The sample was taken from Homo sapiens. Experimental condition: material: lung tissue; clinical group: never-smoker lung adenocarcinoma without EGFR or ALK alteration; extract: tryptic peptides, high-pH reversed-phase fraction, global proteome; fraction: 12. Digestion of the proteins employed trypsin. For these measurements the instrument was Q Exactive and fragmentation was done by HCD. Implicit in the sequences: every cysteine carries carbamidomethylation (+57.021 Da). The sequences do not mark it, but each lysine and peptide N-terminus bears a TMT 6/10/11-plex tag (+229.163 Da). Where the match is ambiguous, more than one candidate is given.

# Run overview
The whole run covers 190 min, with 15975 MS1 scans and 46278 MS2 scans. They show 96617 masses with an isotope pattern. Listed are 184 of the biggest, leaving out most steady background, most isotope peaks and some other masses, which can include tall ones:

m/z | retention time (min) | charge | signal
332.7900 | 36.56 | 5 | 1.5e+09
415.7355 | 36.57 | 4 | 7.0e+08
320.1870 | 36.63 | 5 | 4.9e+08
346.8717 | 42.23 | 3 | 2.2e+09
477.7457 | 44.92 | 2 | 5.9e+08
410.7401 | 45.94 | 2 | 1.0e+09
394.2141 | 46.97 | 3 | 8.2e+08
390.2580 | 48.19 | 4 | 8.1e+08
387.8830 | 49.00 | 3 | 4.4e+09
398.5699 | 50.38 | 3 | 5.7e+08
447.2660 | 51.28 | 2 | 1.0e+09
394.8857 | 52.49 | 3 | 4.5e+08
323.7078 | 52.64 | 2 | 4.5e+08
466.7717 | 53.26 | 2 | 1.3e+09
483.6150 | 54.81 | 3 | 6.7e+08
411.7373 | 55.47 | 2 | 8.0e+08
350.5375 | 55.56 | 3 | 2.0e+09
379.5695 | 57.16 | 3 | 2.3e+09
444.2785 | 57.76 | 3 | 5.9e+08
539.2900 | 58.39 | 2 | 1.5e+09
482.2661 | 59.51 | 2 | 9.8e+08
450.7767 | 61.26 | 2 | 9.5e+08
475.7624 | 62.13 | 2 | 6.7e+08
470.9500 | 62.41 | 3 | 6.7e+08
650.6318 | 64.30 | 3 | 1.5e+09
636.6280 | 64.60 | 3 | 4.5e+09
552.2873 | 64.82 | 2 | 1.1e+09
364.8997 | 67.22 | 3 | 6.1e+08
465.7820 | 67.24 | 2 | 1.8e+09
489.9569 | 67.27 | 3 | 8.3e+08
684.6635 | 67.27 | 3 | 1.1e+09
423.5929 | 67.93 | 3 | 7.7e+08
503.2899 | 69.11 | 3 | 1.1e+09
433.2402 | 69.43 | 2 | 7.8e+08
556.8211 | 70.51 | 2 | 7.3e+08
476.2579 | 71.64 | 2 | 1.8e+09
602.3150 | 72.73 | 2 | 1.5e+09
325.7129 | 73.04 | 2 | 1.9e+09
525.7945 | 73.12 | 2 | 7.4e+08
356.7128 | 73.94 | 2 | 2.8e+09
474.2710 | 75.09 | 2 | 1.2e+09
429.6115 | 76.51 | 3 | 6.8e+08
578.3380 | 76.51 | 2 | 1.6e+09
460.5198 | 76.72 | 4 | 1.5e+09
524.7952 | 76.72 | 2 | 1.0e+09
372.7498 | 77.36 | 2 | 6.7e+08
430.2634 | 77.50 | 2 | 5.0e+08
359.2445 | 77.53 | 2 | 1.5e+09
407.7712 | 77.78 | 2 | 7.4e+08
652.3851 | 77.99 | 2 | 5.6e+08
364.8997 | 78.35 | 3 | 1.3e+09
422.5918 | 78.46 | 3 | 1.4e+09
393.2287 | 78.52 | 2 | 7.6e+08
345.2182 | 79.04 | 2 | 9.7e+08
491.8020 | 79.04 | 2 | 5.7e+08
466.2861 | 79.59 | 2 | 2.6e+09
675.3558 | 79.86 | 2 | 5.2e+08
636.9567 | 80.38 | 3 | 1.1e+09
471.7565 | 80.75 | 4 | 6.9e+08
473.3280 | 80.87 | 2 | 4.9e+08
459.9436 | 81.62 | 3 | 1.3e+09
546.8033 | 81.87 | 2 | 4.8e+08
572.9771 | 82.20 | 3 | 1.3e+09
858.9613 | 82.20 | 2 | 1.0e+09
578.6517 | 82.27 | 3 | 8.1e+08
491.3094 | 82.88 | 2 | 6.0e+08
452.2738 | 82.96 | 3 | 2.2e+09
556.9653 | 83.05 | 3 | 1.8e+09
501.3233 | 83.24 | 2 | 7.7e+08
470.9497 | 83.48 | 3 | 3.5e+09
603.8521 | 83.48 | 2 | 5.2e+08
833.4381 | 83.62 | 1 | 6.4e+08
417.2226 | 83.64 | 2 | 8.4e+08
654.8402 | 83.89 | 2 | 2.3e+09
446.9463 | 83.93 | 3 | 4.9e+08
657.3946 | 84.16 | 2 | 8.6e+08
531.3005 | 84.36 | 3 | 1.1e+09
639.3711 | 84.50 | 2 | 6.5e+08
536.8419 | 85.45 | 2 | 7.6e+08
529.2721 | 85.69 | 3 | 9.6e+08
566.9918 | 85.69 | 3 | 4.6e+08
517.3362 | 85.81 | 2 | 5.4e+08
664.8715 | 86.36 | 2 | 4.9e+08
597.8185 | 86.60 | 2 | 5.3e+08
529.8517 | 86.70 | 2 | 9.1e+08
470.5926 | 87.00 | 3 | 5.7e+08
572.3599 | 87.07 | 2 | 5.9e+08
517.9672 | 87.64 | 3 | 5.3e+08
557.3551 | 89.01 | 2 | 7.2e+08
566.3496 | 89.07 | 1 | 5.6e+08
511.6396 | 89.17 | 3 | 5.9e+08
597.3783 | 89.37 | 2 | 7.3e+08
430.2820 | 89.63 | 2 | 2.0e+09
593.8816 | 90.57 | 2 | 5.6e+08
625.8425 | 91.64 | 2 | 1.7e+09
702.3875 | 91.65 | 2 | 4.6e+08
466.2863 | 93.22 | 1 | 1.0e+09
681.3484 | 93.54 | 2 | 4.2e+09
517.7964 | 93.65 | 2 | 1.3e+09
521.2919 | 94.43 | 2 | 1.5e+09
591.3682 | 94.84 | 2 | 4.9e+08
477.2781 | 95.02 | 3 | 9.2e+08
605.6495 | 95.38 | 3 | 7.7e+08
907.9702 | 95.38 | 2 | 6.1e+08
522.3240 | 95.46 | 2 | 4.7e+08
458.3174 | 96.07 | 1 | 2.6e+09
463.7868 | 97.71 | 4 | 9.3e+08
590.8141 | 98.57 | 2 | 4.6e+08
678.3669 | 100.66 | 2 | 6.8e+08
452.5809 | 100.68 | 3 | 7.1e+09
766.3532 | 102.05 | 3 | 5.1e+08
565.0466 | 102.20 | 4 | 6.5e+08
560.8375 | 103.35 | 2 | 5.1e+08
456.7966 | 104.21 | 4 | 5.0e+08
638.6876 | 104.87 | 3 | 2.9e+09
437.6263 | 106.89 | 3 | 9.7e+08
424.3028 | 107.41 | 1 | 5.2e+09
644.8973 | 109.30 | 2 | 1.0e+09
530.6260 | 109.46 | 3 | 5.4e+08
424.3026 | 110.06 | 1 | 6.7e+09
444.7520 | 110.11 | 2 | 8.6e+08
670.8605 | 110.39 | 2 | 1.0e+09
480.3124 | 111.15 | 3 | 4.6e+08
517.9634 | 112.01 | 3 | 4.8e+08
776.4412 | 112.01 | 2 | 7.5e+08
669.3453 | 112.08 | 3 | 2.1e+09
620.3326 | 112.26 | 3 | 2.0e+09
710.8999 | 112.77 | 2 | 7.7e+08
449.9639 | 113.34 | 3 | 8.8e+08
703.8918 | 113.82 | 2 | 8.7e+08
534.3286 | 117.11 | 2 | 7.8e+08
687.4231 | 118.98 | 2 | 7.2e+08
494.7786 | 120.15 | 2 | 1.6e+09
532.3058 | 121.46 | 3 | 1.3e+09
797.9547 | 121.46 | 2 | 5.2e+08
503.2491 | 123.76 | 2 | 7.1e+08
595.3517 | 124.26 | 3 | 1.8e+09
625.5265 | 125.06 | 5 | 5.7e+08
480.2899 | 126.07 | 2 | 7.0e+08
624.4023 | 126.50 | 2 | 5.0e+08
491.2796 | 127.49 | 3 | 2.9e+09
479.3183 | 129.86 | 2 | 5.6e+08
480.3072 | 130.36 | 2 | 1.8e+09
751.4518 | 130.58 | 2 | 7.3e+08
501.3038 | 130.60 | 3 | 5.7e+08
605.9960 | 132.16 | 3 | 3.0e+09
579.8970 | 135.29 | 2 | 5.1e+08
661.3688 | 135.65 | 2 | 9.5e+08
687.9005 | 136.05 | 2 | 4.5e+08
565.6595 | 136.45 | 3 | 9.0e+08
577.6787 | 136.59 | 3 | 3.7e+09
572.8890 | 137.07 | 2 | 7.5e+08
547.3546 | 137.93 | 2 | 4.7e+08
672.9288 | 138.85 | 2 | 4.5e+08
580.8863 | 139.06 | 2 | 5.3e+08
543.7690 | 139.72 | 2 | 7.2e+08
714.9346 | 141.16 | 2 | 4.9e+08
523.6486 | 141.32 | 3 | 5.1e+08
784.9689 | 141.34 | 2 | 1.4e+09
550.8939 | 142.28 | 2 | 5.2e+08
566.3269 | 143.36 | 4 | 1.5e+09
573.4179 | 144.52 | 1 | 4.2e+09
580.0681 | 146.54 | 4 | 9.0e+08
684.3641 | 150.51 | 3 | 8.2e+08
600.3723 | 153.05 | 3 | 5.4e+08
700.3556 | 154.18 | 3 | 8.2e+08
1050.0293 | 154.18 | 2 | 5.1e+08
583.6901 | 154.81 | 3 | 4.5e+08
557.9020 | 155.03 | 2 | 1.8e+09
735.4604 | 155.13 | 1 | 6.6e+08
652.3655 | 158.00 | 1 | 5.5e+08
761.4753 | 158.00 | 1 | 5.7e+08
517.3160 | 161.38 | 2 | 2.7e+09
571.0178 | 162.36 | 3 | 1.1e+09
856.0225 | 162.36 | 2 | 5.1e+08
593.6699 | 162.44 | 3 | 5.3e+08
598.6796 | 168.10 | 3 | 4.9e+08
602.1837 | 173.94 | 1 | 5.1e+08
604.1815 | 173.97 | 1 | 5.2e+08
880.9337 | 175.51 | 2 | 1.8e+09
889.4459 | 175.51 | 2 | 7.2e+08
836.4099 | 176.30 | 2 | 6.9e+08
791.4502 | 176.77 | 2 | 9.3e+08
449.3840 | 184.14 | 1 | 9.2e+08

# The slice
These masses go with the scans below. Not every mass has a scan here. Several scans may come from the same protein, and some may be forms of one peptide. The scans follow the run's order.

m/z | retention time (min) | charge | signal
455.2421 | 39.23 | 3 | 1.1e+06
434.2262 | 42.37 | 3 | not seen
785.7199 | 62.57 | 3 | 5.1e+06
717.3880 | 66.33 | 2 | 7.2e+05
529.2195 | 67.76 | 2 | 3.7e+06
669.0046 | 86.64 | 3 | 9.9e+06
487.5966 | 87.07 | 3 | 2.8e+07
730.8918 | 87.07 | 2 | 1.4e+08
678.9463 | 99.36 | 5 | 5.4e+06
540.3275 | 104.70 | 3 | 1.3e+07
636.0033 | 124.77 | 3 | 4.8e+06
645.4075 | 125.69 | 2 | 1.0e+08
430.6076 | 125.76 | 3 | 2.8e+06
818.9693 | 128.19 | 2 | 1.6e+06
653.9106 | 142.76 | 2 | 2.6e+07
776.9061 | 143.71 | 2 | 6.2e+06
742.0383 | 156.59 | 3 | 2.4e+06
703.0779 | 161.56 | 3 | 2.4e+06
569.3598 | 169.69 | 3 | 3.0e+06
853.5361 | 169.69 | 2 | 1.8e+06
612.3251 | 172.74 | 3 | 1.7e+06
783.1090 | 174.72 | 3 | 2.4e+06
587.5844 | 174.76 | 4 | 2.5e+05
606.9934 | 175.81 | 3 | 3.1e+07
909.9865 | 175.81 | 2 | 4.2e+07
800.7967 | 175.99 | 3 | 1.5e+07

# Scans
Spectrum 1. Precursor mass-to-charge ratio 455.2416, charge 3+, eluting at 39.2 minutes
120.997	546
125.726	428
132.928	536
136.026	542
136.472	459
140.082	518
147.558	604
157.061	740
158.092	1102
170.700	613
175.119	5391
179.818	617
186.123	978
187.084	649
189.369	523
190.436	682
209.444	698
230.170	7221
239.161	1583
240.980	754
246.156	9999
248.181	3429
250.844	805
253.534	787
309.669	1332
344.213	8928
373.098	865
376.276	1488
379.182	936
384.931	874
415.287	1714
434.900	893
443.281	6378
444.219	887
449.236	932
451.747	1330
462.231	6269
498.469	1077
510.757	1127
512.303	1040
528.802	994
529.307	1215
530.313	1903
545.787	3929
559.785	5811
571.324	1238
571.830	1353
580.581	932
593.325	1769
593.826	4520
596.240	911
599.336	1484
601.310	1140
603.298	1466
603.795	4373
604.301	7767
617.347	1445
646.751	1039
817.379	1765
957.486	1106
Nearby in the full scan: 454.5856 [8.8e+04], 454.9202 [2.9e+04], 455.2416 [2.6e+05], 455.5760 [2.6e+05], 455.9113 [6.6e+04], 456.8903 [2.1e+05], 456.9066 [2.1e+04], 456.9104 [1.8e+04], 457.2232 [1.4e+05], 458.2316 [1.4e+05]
Sequences that fit:
1. NVSSERSEAR (confident)
Ion assignments: {"246.16": "y2", "344.21": "b1", "230.17": "intact tag", "443.28": "b2", "462.23": "y4", "559.79": "b8^2", "175.12": "y1", "530.31": "b3", "817.38": "y7-17", "415.29": "a2", "599.34": "b4-18", "617.35": "b4", "309.67": "y5^2", "451.75": "b6^2", "601.31": "y5-17", "510.76": "y9^2", "158.09": "y1-17", "512.30": "b3-18", "449.24": "parent-18^3", "444.22": "y4-18"}

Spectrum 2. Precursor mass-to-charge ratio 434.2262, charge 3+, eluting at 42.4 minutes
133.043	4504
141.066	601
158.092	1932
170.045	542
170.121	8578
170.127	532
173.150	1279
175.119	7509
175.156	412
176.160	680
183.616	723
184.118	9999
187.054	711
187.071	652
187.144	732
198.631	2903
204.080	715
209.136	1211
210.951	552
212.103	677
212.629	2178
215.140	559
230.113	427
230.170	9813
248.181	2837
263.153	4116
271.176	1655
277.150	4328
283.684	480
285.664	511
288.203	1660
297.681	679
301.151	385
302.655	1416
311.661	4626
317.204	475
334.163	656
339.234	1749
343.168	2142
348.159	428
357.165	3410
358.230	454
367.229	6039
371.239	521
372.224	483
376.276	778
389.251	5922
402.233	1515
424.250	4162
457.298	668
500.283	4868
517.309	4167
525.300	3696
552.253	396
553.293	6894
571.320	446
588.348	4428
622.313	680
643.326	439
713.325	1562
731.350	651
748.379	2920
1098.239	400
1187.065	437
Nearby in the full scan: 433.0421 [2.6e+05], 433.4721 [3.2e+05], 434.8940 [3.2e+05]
Sequences that fit:
1. HGECAQTIR (confident)
Ion assignments: {"184.12": "b1^2", "230.17": "intact tag", "175.12": "y1", "553.29": "b3", "367.23": "b1", "389.25": "y3", "500.28": "y4-17", "133.04": "imm C(cam)", "588.35": "y5", "277.15": "b3^2", "517.31": "y4", "424.25": "b2", "525.30": "a3", "357.17": "b4^2", "748.38": "y6", "212.63": "b2^2", "158.09": "y1-17", "339.23": "a1", "288.20": "y2", "271.18": "y2-17", "713.33": "b4", "187.14": "int TI-28", "212.10": "int QT-18", "187.07": "int GE", "731.35": "y6-17", "215.14": "int TI", "371.24": "y3-18", "372.22": "y3-17", "571.32": "y5-17", "348.16": "b4-18^2", "230.11": "int QT", "301.15": "int AQT"}

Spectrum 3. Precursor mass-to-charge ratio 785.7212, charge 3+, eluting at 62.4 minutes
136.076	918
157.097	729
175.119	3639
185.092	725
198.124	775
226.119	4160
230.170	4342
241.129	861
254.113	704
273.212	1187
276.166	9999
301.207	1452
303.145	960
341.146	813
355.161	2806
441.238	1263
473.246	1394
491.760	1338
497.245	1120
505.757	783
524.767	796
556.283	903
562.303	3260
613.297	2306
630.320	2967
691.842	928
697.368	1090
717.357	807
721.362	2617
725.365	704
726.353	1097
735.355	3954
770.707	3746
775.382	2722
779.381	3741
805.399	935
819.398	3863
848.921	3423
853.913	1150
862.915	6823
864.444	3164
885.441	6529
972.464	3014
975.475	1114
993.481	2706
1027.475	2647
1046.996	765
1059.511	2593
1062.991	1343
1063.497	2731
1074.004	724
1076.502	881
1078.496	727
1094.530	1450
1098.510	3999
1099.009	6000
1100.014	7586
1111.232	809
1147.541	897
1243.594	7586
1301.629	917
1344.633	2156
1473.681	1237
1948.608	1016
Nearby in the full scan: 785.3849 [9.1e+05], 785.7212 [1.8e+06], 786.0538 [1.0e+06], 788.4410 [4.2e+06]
Sequences that fit:
1. ASSSYRETPSSSPASPQETR picked at isotope +1 (confident)
Ion assignments: {"276.17": "y2", "1243.59": "y12", "862.92": "b15^2", "885.44": "y8", "230.17": "intact tag", "226.12": "int PQ", "735.36": "b12^2", "819.40": "b14^2", "779.38": "parent-18^3", "175.12": "y1", "562.30": "b4", "864.44": "b6-17", "972.46": "y9", "630.32": "y5", "355.16": "int PQE", "993.48": "b7-17", "1027.48": "y19^2", "1059.51": "y10", "613.30": "y5-17", "1344.63": "y13", "301.21": "b1", "1094.53": "b8-17", "441.24": "b6^2", "1473.68": "y14", "273.21": "a1", "853.91": "b15-18^2", "497.25": "b7-17^2", "975.48": "b17^2", "726.35": "b12-18^2", "697.37": "a5", "691.84": "b11^2", "136.08": "imm Y", "556.28": "b8^2", "717.36": "y6", "505.76": "b7^2", "198.12": "int PQ-28", "157.10": "int PS-28", "185.09": "int PS", "725.37": "b5"}

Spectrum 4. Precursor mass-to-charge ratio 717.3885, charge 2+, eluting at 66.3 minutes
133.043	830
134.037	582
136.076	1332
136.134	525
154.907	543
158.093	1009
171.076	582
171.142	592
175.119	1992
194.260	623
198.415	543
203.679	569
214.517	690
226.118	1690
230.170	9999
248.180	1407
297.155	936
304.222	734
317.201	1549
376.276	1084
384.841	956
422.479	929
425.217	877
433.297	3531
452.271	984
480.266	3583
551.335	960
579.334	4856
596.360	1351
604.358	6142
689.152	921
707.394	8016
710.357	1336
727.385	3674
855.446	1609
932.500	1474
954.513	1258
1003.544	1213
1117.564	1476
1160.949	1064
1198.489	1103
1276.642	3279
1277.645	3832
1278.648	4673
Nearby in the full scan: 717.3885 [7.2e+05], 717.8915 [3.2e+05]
Sequences that fit:
1. SYVQPQAQQR (confident)
Ion assignments: {"230.17": "intact tag", "707.39": "b4", "579.33": "b3", "727.39": "y6", "480.27": "b2", "175.12": "y1", "226.12": "int QP", "855.45": "y7", "317.20": "b1", "932.50": "b6", "710.36": "y6-17", "136.08": "imm Y", "954.51": "y8", "1003.54": "b7", "158.09": "y1-17", "452.27": "a2", "551.34": "a3", "297.16": "int PQA", "425.22": "int QPQA"}

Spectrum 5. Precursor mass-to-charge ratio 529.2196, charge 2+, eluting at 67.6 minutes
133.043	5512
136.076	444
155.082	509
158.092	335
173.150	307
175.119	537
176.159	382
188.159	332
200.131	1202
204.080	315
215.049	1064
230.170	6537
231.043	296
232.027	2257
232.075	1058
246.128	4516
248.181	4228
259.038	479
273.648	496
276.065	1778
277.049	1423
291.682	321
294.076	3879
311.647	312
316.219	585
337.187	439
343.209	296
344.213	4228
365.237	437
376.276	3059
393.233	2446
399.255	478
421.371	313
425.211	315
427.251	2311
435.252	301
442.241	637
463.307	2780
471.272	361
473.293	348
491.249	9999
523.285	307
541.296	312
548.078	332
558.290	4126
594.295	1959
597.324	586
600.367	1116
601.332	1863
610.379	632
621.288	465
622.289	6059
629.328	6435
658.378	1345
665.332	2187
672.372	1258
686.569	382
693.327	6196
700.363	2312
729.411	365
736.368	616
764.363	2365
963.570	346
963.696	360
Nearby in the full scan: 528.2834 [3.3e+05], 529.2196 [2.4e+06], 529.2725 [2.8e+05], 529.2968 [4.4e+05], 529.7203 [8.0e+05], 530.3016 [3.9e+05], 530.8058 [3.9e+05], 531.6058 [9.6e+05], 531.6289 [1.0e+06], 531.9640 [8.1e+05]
Sequences that fit:
1. NM(+15.99)MAACD (confident)
Ion assignments: {"491.25": "b2", "230.17": "intact tag", "629.33": "b4-64", "693.33": "b4", "622.29": "b3", "133.04": "imm C(cam)", "344.21": "b1", "558.29": "b3-64", "294.08": "y2", "764.36": "b5", "700.36": "b5-64", "427.25": "b2-64", "665.33": "a4", "594.30": "a3", "276.07": "y2-18", "736.37": "a5", "316.22": "a1"}

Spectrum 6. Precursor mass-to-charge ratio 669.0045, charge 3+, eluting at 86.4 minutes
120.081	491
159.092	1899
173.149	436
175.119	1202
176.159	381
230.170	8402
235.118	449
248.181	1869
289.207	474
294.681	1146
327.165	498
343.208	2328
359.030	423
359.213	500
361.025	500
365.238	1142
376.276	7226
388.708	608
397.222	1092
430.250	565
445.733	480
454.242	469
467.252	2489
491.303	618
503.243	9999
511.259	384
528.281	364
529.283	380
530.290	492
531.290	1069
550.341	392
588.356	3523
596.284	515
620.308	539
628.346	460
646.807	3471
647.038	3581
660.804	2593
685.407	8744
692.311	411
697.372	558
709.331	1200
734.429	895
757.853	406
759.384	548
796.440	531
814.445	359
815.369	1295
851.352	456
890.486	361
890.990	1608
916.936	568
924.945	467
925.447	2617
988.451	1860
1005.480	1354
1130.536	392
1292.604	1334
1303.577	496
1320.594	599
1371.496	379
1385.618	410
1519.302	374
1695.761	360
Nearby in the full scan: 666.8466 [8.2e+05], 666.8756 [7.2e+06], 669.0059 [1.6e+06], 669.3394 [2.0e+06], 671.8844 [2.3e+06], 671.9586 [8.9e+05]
Sequences that fit:
1. SSSERNDWEPPDK (confident)
Ion assignments: {"503.24": "b7^2", "685.41": "y4", "230.17": "intact tag", "376.28": "y1", "588.36": "y3", "660.80": "b9^2", "343.21": "y4^2", "159.09": "imm W", "988.45": "b7-17", "1005.48": "b7", "1292.60": "a9", "815.37": "b12^2", "709.33": "b10^2", "294.68": "y3^2", "491.30": "y2", "388.71": "b5^2", "1320.59": "b9", "759.38": "b5-17", "620.31": "b4", "796.44": "y5-18", "596.28": "b8^2", "1303.58": "b9-17", "445.73": "b6^2", "289.21": "a1", "757.85": "b11^2", "814.45": "y5"}

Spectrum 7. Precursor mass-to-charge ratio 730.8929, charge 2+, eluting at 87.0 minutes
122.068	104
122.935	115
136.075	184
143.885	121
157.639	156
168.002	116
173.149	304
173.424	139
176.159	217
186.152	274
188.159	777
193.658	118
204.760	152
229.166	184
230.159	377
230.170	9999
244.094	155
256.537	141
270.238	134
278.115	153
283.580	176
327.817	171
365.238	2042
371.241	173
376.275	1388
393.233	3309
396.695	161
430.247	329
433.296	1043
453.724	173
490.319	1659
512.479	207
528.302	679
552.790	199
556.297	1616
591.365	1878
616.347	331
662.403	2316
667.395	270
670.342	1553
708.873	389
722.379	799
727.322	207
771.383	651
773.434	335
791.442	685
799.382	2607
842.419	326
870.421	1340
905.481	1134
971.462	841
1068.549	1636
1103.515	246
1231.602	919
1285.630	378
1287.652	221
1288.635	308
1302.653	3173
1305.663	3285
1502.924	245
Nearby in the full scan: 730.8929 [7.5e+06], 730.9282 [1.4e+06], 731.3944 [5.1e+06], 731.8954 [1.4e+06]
Sequences that fit:
1. YYNEATGGK (confident)
Ion assignments: {"230.17": "intact tag", "393.23": "b1", "799.38": "b4", "662.40": "y5", "365.24": "a1", "591.37": "y4", "490.32": "y3", "1068.55": "y8", "556.30": "b2", "670.34": "b3", "376.28": "y1", "870.42": "b5", "905.48": "y7", "433.30": "y2", "971.46": "b6", "722.38": "parent-17^2", "791.44": "y6", "528.30": "a2", "771.38": "a4", "773.43": "y6-18", "842.42": "a5", "136.08": "imm Y", "244.09": "int NE", "278.12": "int YN"}

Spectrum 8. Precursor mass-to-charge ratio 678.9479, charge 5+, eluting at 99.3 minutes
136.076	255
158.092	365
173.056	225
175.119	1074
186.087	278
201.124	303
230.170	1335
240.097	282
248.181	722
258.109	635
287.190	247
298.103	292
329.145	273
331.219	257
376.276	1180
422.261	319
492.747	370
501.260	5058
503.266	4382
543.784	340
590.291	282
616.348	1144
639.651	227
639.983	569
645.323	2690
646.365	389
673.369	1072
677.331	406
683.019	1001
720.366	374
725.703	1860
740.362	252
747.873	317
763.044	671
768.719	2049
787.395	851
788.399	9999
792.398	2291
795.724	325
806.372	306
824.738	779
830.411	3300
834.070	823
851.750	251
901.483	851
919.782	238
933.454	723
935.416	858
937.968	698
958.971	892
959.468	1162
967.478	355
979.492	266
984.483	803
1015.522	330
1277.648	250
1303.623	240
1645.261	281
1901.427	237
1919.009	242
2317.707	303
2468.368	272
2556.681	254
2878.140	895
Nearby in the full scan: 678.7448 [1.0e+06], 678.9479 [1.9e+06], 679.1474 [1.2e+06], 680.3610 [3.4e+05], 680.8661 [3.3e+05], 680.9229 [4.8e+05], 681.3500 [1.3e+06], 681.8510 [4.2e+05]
Sequences that fit:
1. TGDLGDINAEQLPGREHLNEPGTREGQTR picked at isotope +1 (confident)
Ion assignments: {"788.40": "b6", "501.26": "y9^2", "503.27": "b3", "830.41": "y22^3", "645.32": "y17^3", "792.40": "y21^3", "768.72": "y20^3", "725.70": "y19^3", "230.17": "intact tag", "959.47": "y17-17^2 M+1", "616.35": "b4", "175.12": "y1", "673.37": "b5", "683.02": "y18^3", "958.97": "y17-17^2", "901.48": "b7", "984.48": "y9-17", "258.11": "int EQ", "492.75": "y9-17^2", "158.09": "y1-17", "967.48": "y17^2", "1015.52": "b8", "747.87": "y13^2", "240.10": "int EQ-18", "590.29": "y5", "186.09": "int NA", "329.15": "int AEQ", "331.22": "b1", "173.06": "int GD"}

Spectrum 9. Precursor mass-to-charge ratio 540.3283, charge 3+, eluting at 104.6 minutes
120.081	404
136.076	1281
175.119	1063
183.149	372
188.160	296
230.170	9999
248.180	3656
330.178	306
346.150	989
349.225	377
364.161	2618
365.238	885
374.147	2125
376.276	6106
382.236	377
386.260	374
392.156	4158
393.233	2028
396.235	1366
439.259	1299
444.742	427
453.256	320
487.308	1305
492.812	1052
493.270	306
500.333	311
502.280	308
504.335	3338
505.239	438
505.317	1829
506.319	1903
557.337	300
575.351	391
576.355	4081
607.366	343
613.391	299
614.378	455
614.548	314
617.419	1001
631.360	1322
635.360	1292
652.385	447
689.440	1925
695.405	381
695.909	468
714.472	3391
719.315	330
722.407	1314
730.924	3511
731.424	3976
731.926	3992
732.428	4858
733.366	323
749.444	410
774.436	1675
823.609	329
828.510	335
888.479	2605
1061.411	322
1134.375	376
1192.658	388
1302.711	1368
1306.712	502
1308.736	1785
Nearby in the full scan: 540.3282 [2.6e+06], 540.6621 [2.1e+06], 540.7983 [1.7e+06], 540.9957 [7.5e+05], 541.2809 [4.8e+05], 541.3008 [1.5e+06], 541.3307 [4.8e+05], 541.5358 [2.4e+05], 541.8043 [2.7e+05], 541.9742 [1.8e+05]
Sequences that fit:
1. YLERNPLQK (confident)
Ion assignments: {"230.17": "intact tag", "376.28": "y1", "714.47": "y4", "504.34": "y2", "888.48": "b5-17", "393.23": "b1", "506.32": "b2", "774.44": "b4-17", "396.24": "b4^2", "487.31": "y2-17", "635.36": "b3", "136.08": "imm Y", "492.81": "y6^2", "617.42": "y3", "365.24": "a1", "444.74": "b5-17^2", "349.23": "y4-17^2", "607.37": "a3", "828.51": "y5", "453.26": "b5^2", "493.27": "b6-17^2", "557.34": "y7^2"}

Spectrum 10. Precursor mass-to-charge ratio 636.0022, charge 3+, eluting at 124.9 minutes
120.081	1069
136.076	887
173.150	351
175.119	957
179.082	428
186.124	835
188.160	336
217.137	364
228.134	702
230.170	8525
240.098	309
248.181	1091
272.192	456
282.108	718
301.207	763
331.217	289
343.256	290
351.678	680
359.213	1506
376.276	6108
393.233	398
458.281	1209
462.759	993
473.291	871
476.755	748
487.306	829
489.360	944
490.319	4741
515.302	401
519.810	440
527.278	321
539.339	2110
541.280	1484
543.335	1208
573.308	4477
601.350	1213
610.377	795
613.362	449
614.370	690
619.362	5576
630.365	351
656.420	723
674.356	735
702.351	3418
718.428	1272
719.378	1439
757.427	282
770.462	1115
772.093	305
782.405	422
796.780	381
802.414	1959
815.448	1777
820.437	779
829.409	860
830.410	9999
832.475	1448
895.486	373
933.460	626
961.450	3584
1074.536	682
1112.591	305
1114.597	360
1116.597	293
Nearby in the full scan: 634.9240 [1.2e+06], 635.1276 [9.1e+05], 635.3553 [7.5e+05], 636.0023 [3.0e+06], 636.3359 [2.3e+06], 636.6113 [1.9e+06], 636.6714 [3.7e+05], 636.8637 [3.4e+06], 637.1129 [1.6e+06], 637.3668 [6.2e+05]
Sequences that fit:
1. EVDEQMLNVQ(+0.98)NK (confident)
Ion assignments: {"830.41": "b5", "230.17": "intact tag", "376.28": "y1", "619.36": "y3", "490.32": "y2", "573.31": "b3", "961.45": "b6", "702.35": "b4", "802.41": "a5", "815.45": "y5-17", "359.21": "b1", "832.48": "y5", "718.43": "y4", "601.35": "y3-18", "458.28": "b2", "674.36": "a4", "228.13": "int LN", "1074.54": "b7", "933.46": "a6", "331.22": "a1"}

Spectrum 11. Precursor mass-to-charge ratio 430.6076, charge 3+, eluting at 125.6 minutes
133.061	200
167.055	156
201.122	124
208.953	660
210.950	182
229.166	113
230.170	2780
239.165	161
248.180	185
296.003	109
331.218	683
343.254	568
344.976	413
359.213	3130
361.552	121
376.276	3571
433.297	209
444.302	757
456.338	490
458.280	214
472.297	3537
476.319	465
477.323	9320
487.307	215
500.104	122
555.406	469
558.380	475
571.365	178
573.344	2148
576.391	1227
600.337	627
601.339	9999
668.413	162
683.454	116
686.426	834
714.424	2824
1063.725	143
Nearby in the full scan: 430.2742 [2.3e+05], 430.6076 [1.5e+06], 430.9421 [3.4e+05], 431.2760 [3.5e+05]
Sequences that fit:
1. ELELVTK (probable)
Ion assignments: {"601.34": "b3", "477.32": "y2", "376.28": "y1", "472.30": "b2", "359.21": "b1", "714.42": "b4", "230.17": "intact tag", "573.34": "a3", "576.39": "y3", "686.43": "a4", "444.30": "a2", "331.22": "a1", "558.38": "y3-18", "239.17": "y2^2", "201.12": "int VT"}

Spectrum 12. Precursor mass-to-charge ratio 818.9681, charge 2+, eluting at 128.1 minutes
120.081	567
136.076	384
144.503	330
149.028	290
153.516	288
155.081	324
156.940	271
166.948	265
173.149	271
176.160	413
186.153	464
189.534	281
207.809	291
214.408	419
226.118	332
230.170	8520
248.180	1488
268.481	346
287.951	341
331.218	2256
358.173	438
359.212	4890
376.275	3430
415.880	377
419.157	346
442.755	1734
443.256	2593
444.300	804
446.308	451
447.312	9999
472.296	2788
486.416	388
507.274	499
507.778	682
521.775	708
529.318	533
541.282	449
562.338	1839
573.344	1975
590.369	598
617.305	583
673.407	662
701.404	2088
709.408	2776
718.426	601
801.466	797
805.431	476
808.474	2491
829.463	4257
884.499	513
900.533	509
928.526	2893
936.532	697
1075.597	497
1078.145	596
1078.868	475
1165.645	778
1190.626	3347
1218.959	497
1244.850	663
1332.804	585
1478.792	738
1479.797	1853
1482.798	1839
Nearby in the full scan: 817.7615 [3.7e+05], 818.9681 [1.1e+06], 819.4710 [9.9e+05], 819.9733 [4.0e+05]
Sequences that fit:
1. ELTQQVFDAK (confident)
Ion assignments: {"447.31": "y2", "230.17": "intact tag", "359.21": "b1", "829.46": "b5", "376.28": "y1", "1190.63": "b8", "928.53": "b6", "472.30": "b2", "709.41": "y4", "808.47": "y5", "331.22": "a1", "701.40": "b4", "573.34": "b3", "562.34": "y3", "444.30": "a2", "801.47": "a5", "1165.65": "y8", "936.53": "y6", "673.41": "a4", "120.08": "imm F", "900.53": "a6", "1075.60": "b7", "358.17": "int TQQ"}

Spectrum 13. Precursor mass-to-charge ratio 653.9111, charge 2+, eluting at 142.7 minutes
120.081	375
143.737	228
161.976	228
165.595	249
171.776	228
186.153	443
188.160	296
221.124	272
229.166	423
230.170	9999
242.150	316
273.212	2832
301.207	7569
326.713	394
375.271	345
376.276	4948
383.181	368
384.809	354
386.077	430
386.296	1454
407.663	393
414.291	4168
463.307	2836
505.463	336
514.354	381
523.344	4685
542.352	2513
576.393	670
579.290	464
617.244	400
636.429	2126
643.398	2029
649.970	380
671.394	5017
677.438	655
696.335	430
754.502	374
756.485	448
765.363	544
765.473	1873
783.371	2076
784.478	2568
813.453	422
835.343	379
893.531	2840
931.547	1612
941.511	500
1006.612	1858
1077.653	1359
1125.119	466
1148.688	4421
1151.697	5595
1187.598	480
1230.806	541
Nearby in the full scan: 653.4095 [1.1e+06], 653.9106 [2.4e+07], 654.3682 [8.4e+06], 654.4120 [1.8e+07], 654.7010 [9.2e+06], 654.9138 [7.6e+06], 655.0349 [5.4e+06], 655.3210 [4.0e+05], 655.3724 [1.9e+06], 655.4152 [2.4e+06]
Sequences that fit:
1. AIQELFK (confident)
Ion assignments: {"230.17": "intact tag", "301.21": "b1", "671.39": "b4", "376.28": "y1", "523.34": "y2", "414.29": "b2", "893.53": "y5", "273.21": "a1", "784.48": "b5", "542.35": "b3", "636.43": "y3", "643.40": "a4", "765.47": "y4", "1006.61": "y6", "931.55": "b6", "386.30": "a2", "756.49": "a5", "514.35": "a3", "120.08": "imm F", "242.15": "int IQ"}

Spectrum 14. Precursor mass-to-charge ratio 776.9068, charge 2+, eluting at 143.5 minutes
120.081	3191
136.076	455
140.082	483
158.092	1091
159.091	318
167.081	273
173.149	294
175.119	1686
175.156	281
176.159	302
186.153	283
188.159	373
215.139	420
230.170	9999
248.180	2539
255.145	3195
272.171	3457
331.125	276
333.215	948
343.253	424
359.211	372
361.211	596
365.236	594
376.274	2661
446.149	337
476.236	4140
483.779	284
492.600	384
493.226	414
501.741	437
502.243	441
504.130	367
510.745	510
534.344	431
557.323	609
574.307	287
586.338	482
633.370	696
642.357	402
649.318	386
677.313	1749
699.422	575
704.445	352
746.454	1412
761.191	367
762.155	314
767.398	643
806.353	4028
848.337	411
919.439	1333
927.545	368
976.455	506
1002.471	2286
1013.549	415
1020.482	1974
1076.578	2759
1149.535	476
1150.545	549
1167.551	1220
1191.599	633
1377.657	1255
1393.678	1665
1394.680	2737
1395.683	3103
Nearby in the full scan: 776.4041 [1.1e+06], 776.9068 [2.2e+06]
Sequences that fit:
1. MDSNELTFIPR picked at isotope +1 (confident)
Ion assignments: {"230.17": "intact tag", "476.24": "b2", "806.35": "b5", "272.17": "y2", "255.15": "y2-17", "120.08": "imm F", "1076.58": "y9", "1002.47": "b7-18", "1020.48": "b7", "677.31": "b4", "175.12": "y1", "746.45": "y6", "919.44": "b6", "1167.55": "b8", "158.09": "y1-17", "333.22": "a1", "633.37": "y5", "767.40": "parent-18^2", "1191.60": "y10", "361.21": "b1", "1150.55": "b8-18 M+1", "1149.54": "b8-18", "215.14": "int LT", "649.32": "a4", "446.15": "int DSNE", "331.13": "int SNE"}

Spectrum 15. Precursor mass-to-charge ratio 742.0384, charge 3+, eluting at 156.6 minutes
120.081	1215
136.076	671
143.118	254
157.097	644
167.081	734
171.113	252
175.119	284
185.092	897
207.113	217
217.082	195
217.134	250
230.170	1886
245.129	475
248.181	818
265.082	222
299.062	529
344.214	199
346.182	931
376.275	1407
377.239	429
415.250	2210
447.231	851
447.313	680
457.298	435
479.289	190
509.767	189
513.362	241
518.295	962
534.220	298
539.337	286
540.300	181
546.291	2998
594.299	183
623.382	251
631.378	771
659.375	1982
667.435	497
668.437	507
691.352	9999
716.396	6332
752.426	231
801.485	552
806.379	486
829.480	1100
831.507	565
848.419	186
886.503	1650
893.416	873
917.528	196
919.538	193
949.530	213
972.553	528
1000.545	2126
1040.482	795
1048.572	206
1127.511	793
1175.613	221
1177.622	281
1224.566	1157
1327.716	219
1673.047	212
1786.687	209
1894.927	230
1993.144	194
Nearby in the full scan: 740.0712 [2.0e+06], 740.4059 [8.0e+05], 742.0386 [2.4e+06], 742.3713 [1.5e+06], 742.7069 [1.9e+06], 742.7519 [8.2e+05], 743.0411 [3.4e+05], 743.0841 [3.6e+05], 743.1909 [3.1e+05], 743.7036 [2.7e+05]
Sequences that fit:
1. GQMLGLGNPSFSDPFTGGGR (confident)
Ion assignments: {"691.35": "y7", "716.40": "b5", "546.29": "b3", "415.25": "b2", "1000.55": "b8", "659.38": "b4", "230.17": "intact tag", "886.50": "b7", "120.08": "imm F", "1224.57": "y12", "829.48": "b6", "518.30": "a3", "346.18": "y4", "185.09": "int PS", "893.42": "y9", "447.23": "y5", "1040.48": "y10", "1127.51": "y11", "631.38": "a4", "167.08": "int PS-18", "157.10": "int PS-28", "801.49": "a6", "972.55": "a8", "806.38": "y8", "245.13": "int PF", "534.22": "int PSFSD", "175.12": "y1", "143.12": "int LG-28", "171.11": "int LG", "217.13": "int PF-28", "594.30": "y6"}

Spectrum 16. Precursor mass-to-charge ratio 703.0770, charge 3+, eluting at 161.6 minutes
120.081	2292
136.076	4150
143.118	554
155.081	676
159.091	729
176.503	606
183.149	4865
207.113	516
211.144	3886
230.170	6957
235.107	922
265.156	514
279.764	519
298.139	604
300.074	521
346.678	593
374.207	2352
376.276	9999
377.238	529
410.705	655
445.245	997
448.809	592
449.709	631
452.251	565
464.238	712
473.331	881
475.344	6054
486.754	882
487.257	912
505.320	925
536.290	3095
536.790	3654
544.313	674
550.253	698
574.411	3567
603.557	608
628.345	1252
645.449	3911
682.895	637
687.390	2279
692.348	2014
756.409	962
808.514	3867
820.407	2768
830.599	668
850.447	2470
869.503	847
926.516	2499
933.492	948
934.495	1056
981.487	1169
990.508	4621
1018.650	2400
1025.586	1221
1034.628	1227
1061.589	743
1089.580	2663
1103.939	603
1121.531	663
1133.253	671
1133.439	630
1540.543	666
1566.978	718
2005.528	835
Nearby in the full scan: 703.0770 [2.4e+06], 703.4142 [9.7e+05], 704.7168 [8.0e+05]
Sequences that fit:
1. SM(+15.99)LDQLGVPLYAVVK (confident)
Ion assignments: {"376.28": "y1", "230.17": "intact tag", "475.34": "y2", "183.15": "int PL-28", "990.51": "b7", "136.08": "imm Y", "645.45": "y4", "211.14": "int PL", "808.51": "y5", "574.41": "y3", "820.41": "b5", "1089.58": "b8", "926.52": "b7-64", "1018.65": "y7", "374.21": "int PLY", "692.35": "b4", "1025.59": "b8-64", "934.50": "b6 M+1", "445.25": "int PLYA", "756.41": "b5-64", "933.49": "b6", "235.11": "int YA", "1061.59": "a8", "464.24": "b2", "544.31": "int PLYAV", "207.11": "int YA-28"}

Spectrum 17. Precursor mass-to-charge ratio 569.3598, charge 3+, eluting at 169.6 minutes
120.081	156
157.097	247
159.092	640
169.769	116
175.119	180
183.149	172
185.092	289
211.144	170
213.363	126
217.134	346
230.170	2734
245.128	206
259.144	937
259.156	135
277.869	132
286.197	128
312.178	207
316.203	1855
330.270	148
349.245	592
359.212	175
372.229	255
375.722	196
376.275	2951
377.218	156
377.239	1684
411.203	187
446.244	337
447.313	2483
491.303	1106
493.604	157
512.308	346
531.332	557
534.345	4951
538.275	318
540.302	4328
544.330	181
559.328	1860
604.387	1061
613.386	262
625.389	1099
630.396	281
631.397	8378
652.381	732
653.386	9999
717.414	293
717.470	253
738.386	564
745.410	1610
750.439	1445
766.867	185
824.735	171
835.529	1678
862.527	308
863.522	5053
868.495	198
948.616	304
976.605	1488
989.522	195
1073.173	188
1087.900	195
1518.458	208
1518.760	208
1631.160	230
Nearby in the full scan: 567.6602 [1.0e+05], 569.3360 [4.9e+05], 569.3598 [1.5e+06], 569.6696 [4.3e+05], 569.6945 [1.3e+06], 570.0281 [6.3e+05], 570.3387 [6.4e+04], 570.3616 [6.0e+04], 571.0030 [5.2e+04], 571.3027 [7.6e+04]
Sequences that fit:
1. FYLPILVPSAK (confident)
Ion assignments: {"653.39": "b3", "631.40": "y4", "863.52": "b5", "534.35": "y3", "540.30": "b2", "376.28": "y1", "230.17": "intact tag", "447.31": "y2", "316.20": "y4^2", "377.24": "b1", "835.53": "a5", "976.61": "b6", "750.44": "b4", "625.39": "a3", "349.25": "a1", "512.31": "a2", "948.62": "a6", "185.09": "int PS", "613.39": "y4-18", "157.10": "int PS-28", "183.15": "int LP-28", "211.14": "int LP", "120.08": "imm F"}

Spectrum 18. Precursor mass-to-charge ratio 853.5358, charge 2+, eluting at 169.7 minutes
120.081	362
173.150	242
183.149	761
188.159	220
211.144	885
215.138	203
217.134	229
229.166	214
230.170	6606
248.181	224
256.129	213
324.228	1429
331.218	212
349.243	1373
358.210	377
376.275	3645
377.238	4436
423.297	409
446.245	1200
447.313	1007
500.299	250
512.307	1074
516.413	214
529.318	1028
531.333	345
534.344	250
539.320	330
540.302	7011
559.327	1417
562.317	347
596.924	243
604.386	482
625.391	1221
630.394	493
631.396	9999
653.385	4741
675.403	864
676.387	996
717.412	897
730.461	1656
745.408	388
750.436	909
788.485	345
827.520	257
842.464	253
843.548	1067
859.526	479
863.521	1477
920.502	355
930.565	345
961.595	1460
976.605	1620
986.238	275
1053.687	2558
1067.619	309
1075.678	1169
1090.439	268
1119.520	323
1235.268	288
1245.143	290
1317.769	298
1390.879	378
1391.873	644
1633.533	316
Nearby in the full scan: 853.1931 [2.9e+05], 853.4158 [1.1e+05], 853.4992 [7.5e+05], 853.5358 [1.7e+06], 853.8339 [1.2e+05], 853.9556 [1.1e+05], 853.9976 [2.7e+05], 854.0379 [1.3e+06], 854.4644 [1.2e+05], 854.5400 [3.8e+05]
Same neutral mass as scan 17, in a different charge state and at about the same time. Shared peaks include scan 17's b3, b4, b5, b6, y1, y2, y3 and y4.
Sequences that fit:
1. FYLPILVPSAK (confident)
Ion assignments: {"631.40": "y4", "540.30": "b2", "230.17": "intact tag", "653.39": "b3", "377.24": "b1", "376.28": "y1", "1053.69": "y8", "730.46": "y5", "976.61": "b6", "863.52": "b5", "324.23": "int LPI", "349.24": "a1", "625.39": "a3", "1075.68": "b7", "512.31": "a2", "843.55": "y6", "447.31": "y2", "750.44": "b4", "211.14": "int LP", "183.15": "int LP-28", "423.30": "int PILV", "120.08": "imm F", "534.34": "y3", "256.13": "int PSA"}

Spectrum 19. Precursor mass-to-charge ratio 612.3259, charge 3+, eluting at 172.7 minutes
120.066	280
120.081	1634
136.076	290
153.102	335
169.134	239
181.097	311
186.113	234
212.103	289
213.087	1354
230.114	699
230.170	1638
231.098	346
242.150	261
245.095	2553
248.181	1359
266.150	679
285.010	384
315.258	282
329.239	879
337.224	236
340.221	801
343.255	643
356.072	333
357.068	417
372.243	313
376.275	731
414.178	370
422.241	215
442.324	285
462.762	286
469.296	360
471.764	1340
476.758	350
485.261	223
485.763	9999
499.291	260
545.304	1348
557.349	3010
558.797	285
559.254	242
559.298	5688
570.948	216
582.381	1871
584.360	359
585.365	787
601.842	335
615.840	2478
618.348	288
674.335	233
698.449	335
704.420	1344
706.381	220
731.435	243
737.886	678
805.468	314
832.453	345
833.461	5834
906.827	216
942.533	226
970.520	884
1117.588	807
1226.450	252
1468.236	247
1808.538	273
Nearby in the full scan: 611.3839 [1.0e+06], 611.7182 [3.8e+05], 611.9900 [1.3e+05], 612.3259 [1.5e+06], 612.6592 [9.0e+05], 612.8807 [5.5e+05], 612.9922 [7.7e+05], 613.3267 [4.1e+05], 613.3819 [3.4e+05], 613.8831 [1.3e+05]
Sequences that fit:
1. VLDFEHFLPM(+15.99)LQT (likely)
2. VLDFEHFLP(+15.99)MLQT (unlikely)
Ion assignments (best match): {"485.76": "b6^2", "833.46": "b5", "559.30": "b7^2", "557.35": "b3", "245.10": "int PM(+15.99)", "615.84": "b8^2", "230.17": "intact tag", "120.08": "imm F", "704.42": "b4", "970.52": "b6", "329.24": "b1", "1117.59": "b7", "230.11": "y2-18", "737.89": "b10^2", "414.18": "int FEH", "476.76": "b6-18^2", "231.10": "y2-17", "805.47": "a5", "442.32": "b2", "120.07": "y1", "242.15": "int LQ"}

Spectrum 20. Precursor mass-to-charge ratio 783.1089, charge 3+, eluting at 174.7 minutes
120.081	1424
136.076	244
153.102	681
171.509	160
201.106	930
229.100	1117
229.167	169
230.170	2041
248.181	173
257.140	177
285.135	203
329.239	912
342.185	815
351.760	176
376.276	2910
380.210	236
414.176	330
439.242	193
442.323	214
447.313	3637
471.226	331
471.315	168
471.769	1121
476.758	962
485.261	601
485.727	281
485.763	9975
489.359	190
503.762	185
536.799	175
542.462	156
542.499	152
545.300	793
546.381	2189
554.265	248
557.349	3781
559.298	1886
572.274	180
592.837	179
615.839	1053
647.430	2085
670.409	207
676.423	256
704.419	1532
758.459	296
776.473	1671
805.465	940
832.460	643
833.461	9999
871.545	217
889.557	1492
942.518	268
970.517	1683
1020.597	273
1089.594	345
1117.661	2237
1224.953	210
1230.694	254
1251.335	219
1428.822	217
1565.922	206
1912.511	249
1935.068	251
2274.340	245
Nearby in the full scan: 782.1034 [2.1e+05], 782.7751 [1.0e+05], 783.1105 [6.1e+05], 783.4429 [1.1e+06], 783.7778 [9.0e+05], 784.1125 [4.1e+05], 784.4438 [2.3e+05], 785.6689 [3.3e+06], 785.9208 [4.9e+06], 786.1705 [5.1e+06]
Sequences that fit:
1. VLDFEHFLPMLQ(+0.98)TVAK (confident)
Ion assignments: {"833.46": "b5", "485.76": "b6^2", "557.35": "b3", "447.31": "y2", "376.28": "y1", "546.38": "y3", "647.43": "y4", "230.17": "intact tag", "559.30": "b7^2", "970.52": "b6", "776.47": "y5", "704.42": "b4", "889.56": "y6", "120.08": "imm F", "229.10": "int PM", "615.84": "b8^2", "476.76": "b6-18^2", "805.47": "a5", "201.11": "int PM-28", "329.24": "b1", "342.19": "int LPM", "471.23": "int PMLQ(+0.98)", "414.18": "int FEH", "758.46": "y5-18", "1020.60": "y7", "676.42": "a4", "871.55": "y6-18", "442.32": "b2", "285.14": "int HF", "572.27": "int PMLQ(+0.98)T", "257.14": "int HF-28"}

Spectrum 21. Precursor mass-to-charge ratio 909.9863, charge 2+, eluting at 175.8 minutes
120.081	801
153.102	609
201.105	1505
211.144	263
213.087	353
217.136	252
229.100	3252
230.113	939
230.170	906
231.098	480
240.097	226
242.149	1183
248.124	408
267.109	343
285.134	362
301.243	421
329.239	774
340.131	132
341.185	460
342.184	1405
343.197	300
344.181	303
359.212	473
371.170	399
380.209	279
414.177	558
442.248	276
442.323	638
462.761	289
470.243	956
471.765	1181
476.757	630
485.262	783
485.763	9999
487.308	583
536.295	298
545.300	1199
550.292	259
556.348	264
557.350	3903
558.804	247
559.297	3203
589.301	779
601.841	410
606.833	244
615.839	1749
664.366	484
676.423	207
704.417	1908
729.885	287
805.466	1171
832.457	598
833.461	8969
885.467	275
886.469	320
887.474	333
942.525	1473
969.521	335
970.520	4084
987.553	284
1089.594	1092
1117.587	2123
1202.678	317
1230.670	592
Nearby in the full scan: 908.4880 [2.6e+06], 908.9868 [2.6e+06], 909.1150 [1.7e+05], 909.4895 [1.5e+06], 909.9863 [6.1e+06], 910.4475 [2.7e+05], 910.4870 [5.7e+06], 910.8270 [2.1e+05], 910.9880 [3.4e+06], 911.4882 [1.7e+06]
Against scan 20, this peptide measures about 528.35 Da lighter. Recurring here: that scan's b2, b3, b4, b5, b6, b6^2, b7^2 and b8^2. Moved by the same mass: that scan's y5 to 248.12 (y2 here).
Sequences that fit:
1. VLDFEHFLPMLQT (confident)
Ion assignments: {"485.76": "b6^2", "833.46": "b5", "970.52": "b6", "557.35": "b3", "229.10": "int PM", "559.30": "b7^2", "1117.59": "b7", "704.42": "b4", "615.84": "b8^2", "201.11": "int PM-28", "942.53": "a6", "342.18": "int LPM", "242.15": "int LQ", "805.47": "a5", "1089.59": "a7", "470.24": "int PMLQ", "230.11": "y2-18", "230.17": "intact tag", "120.08": "imm F", "589.30": "y5", "329.24": "b1", "442.32": "b2", "476.76": "b6-18^2", "1230.67": "b8", "414.18": "int FEH", "664.37": "b9^2", "231.10": "y2-17", "301.24": "a1", "248.12": "y2", "285.13": "int HF", "267.11": "int EH", "1202.68": "a8", "344.18": "y3-17", "343.20": "y3-18", "729.89": "b10^2", "211.14": "int LP", "550.29": "b7-18^2", "606.83": "b8-18^2", "676.42": "a4"}

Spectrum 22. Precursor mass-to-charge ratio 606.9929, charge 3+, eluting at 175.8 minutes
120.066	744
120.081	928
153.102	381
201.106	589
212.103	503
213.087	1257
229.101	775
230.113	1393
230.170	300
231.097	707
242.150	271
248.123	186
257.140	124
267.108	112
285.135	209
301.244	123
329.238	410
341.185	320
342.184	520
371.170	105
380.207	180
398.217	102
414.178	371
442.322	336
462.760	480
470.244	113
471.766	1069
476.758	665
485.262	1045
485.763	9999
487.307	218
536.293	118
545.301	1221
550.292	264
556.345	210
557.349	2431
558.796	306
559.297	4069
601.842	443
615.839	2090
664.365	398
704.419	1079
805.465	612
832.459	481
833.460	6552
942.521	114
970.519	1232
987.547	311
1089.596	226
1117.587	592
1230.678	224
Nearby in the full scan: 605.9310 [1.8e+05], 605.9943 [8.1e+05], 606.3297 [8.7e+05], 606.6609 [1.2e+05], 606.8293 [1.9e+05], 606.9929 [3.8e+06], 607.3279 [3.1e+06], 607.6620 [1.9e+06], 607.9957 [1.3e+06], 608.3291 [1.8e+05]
Same neutral mass as scan 21, at another charge and at about the same time. Recurring here: scan 21's b6, b6^2, b7, b7^2, b8, b8^2, b9^2 and y2.
Sequences that fit:
1. VLDFEHFLPMLQT (confident)
Ion assignments: {"485.76": "b6^2", "833.46": "b5", "559.30": "b7^2", "557.35": "b3", "615.84": "b8^2", "230.11": "y2-18", "970.52": "b6", "704.42": "b4", "120.08": "imm F", "229.10": "int PM", "120.07": "y1", "231.10": "y2-17", "476.76": "b6-18^2", "805.47": "a5", "1117.59": "b7", "201.11": "int PM-28", "342.18": "int LPM", "329.24": "b1", "664.37": "b9^2", "414.18": "int FEH", "442.32": "b2", "230.17": "intact tag", "242.15": "int LQ", "550.29": "b7-18^2", "1089.60": "a7", "1230.68": "b8", "285.14": "int HF", "248.12": "y2", "257.14": "int HF-28", "301.24": "a1", "942.52": "a6", "470.24": "int PMLQ", "267.11": "int EH", "398.22": "int HFL"}

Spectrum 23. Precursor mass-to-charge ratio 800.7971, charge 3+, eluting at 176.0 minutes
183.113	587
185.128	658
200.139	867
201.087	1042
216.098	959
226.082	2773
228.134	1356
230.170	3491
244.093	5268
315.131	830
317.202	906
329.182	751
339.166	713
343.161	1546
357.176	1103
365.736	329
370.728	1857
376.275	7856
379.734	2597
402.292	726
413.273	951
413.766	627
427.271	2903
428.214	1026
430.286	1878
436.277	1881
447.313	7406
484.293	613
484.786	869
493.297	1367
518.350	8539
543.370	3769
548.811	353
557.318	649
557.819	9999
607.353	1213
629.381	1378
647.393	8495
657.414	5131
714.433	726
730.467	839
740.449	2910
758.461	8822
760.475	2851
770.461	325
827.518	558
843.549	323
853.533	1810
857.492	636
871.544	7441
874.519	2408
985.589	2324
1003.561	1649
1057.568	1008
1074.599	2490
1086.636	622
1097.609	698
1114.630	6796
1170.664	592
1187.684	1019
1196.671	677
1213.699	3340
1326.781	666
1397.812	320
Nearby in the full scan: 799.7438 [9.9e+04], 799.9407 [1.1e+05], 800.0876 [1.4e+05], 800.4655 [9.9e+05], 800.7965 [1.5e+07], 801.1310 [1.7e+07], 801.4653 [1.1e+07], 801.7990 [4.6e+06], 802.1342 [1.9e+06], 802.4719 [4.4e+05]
Sequences that fit:
1. SILNTINEVIAENLEAAK (confident)
Ion assignments: {"758.46": "b5", "518.35": "y3", "647.39": "y4", "376.28": "y1", "871.54": "b6", "447.31": "y2", "1114.63": "b8", "244.09": "int NE", "657.41": "b4", "543.37": "b3", "230.17": "intact tag", "1213.70": "b9", "740.45": "b5-18", "760.48": "y5", "226.08": "int NE-18", "1074.60": "y8", "874.52": "y6", "985.59": "b7", "430.29": "b2", "853.53": "b6-18", "1003.56": "y7", "343.16": "int NEV", "629.38": "y4-18", "228.13": "int LN", "357.18": "int INE", "201.09": "int AE", "428.21": "int IAEN", "1187.68": "y9", "1057.57": "y8-17", "216.10": "int NT", "317.20": "b1", "200.14": "int LN-28", "730.47": "a5", "315.13": "int AEN", "329.18": "int LNT", "402.29": "a2", "339.17": "int INE-18", "1097.61": "b8-17", "1196.67": "b9-17", "1326.78": "b10", "185.13": "int IA", "857.49": "y6-17", "1086.64": "a8", "1170.66": "y9-17", "843.55": "a6", "1397.81": "b11"}

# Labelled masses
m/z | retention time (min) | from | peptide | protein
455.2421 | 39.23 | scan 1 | NVSSERSEAR | CTNND1
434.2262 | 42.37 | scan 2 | HGECAQTIR | PLAA
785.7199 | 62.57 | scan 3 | ASSSYRETPSSSPASPQETR picked at isotope +1 | SORBS1
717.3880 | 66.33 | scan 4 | SYVQPQAQQR | a variant or close relative of SORBS1
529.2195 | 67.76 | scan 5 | NM(+15.99)MAACD | TUBB (or a close relative)
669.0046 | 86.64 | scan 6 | SSSERNDWEPPDK | SORBS1
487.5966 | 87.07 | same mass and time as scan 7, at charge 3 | YYNEATGGK | TUBB (or a close relative)
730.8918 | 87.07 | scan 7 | YYNEATGGK | TUBB (or a close relative)
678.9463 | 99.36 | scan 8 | TGDLGDINAEQLPGREHLNEPGTREGQTR picked at isotope +1 | PLAA
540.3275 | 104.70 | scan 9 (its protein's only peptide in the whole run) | YLERNPLQK | PPP1R7 (rests on one peptide)
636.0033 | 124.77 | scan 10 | EVDEQMLNVQ(+0.98)NK | TUBB (or a close relative)
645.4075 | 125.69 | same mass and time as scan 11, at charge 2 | ELELVTK | HEXA
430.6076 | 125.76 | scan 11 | ELELVTK | HEXA
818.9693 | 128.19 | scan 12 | ELTQQVFDAK | TUBB
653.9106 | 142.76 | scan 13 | AIQELFK | TUBB (or a close relative)
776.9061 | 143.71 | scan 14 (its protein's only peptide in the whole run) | MDSNELTFIPR picked at isotope +1 | ISLR (rests on one peptide)
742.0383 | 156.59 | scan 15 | GQMLGLGNPSFSDPFTGGGR | PLAA
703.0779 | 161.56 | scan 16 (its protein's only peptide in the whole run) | SM(+15.99)LDQLGVPLYAVVK | PRXL2A (rests on one peptide)
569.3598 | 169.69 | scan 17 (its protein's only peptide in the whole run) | FYLPILVPSAK | GLT8D1 (rests on one peptide)
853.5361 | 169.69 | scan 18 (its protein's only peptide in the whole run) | FYLPILVPSAK | GLT8D1 (rests on one peptide)
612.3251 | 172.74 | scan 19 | VLDFEHFLPM(+15.99)LQT (site uncertain) | MYL6
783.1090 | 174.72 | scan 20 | VLDFEHFLPMLQ(+0.98)TVAK | MYL6
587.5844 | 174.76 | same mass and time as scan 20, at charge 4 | VLDFEHFLPMLQ(+0.98)TVAK | MYL6
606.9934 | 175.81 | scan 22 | VLDFEHFLPMLQT | MYL6
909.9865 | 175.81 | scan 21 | VLDFEHFLPMLQT | MYL6
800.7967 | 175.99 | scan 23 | SILNTINEVIAENLEAAK | CTNND1

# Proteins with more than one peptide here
- Scans 1 and 23: 2 peptides of Catenin delta-1 (CTNND1, O60716). These scans cover residues 536-545 and 777-794 of its 968 residues.
- Scans 2, 8 and 15: 3 peptides of Phospholipase A-2-activating protein (PLAA, Q9Y263). These scans cover residues 260-268, 326-354 and 457-476 of its 795 residues.
- Scans 3, 4 and 6: 3 peptides of Sorbin and SH3 domain-containing protein 1 (SORBS1, Q9BX66) or of its close relatives.
- Scans 5, 7, 10, 12 and 13: 5 peptides of Tubulin beta chain (TUBB, P07437). These scans cover residues 50-58, 288-304, 325-336 and 373-379 of its 444 residues. 4 of the peptides could also come from a close relative.
- Scans 19, 20, 21 and 22: 2 peptides of Myosin light polypeptide 6 (MYL6, P60660). These scans cover residues 64-79 of its 151 residues.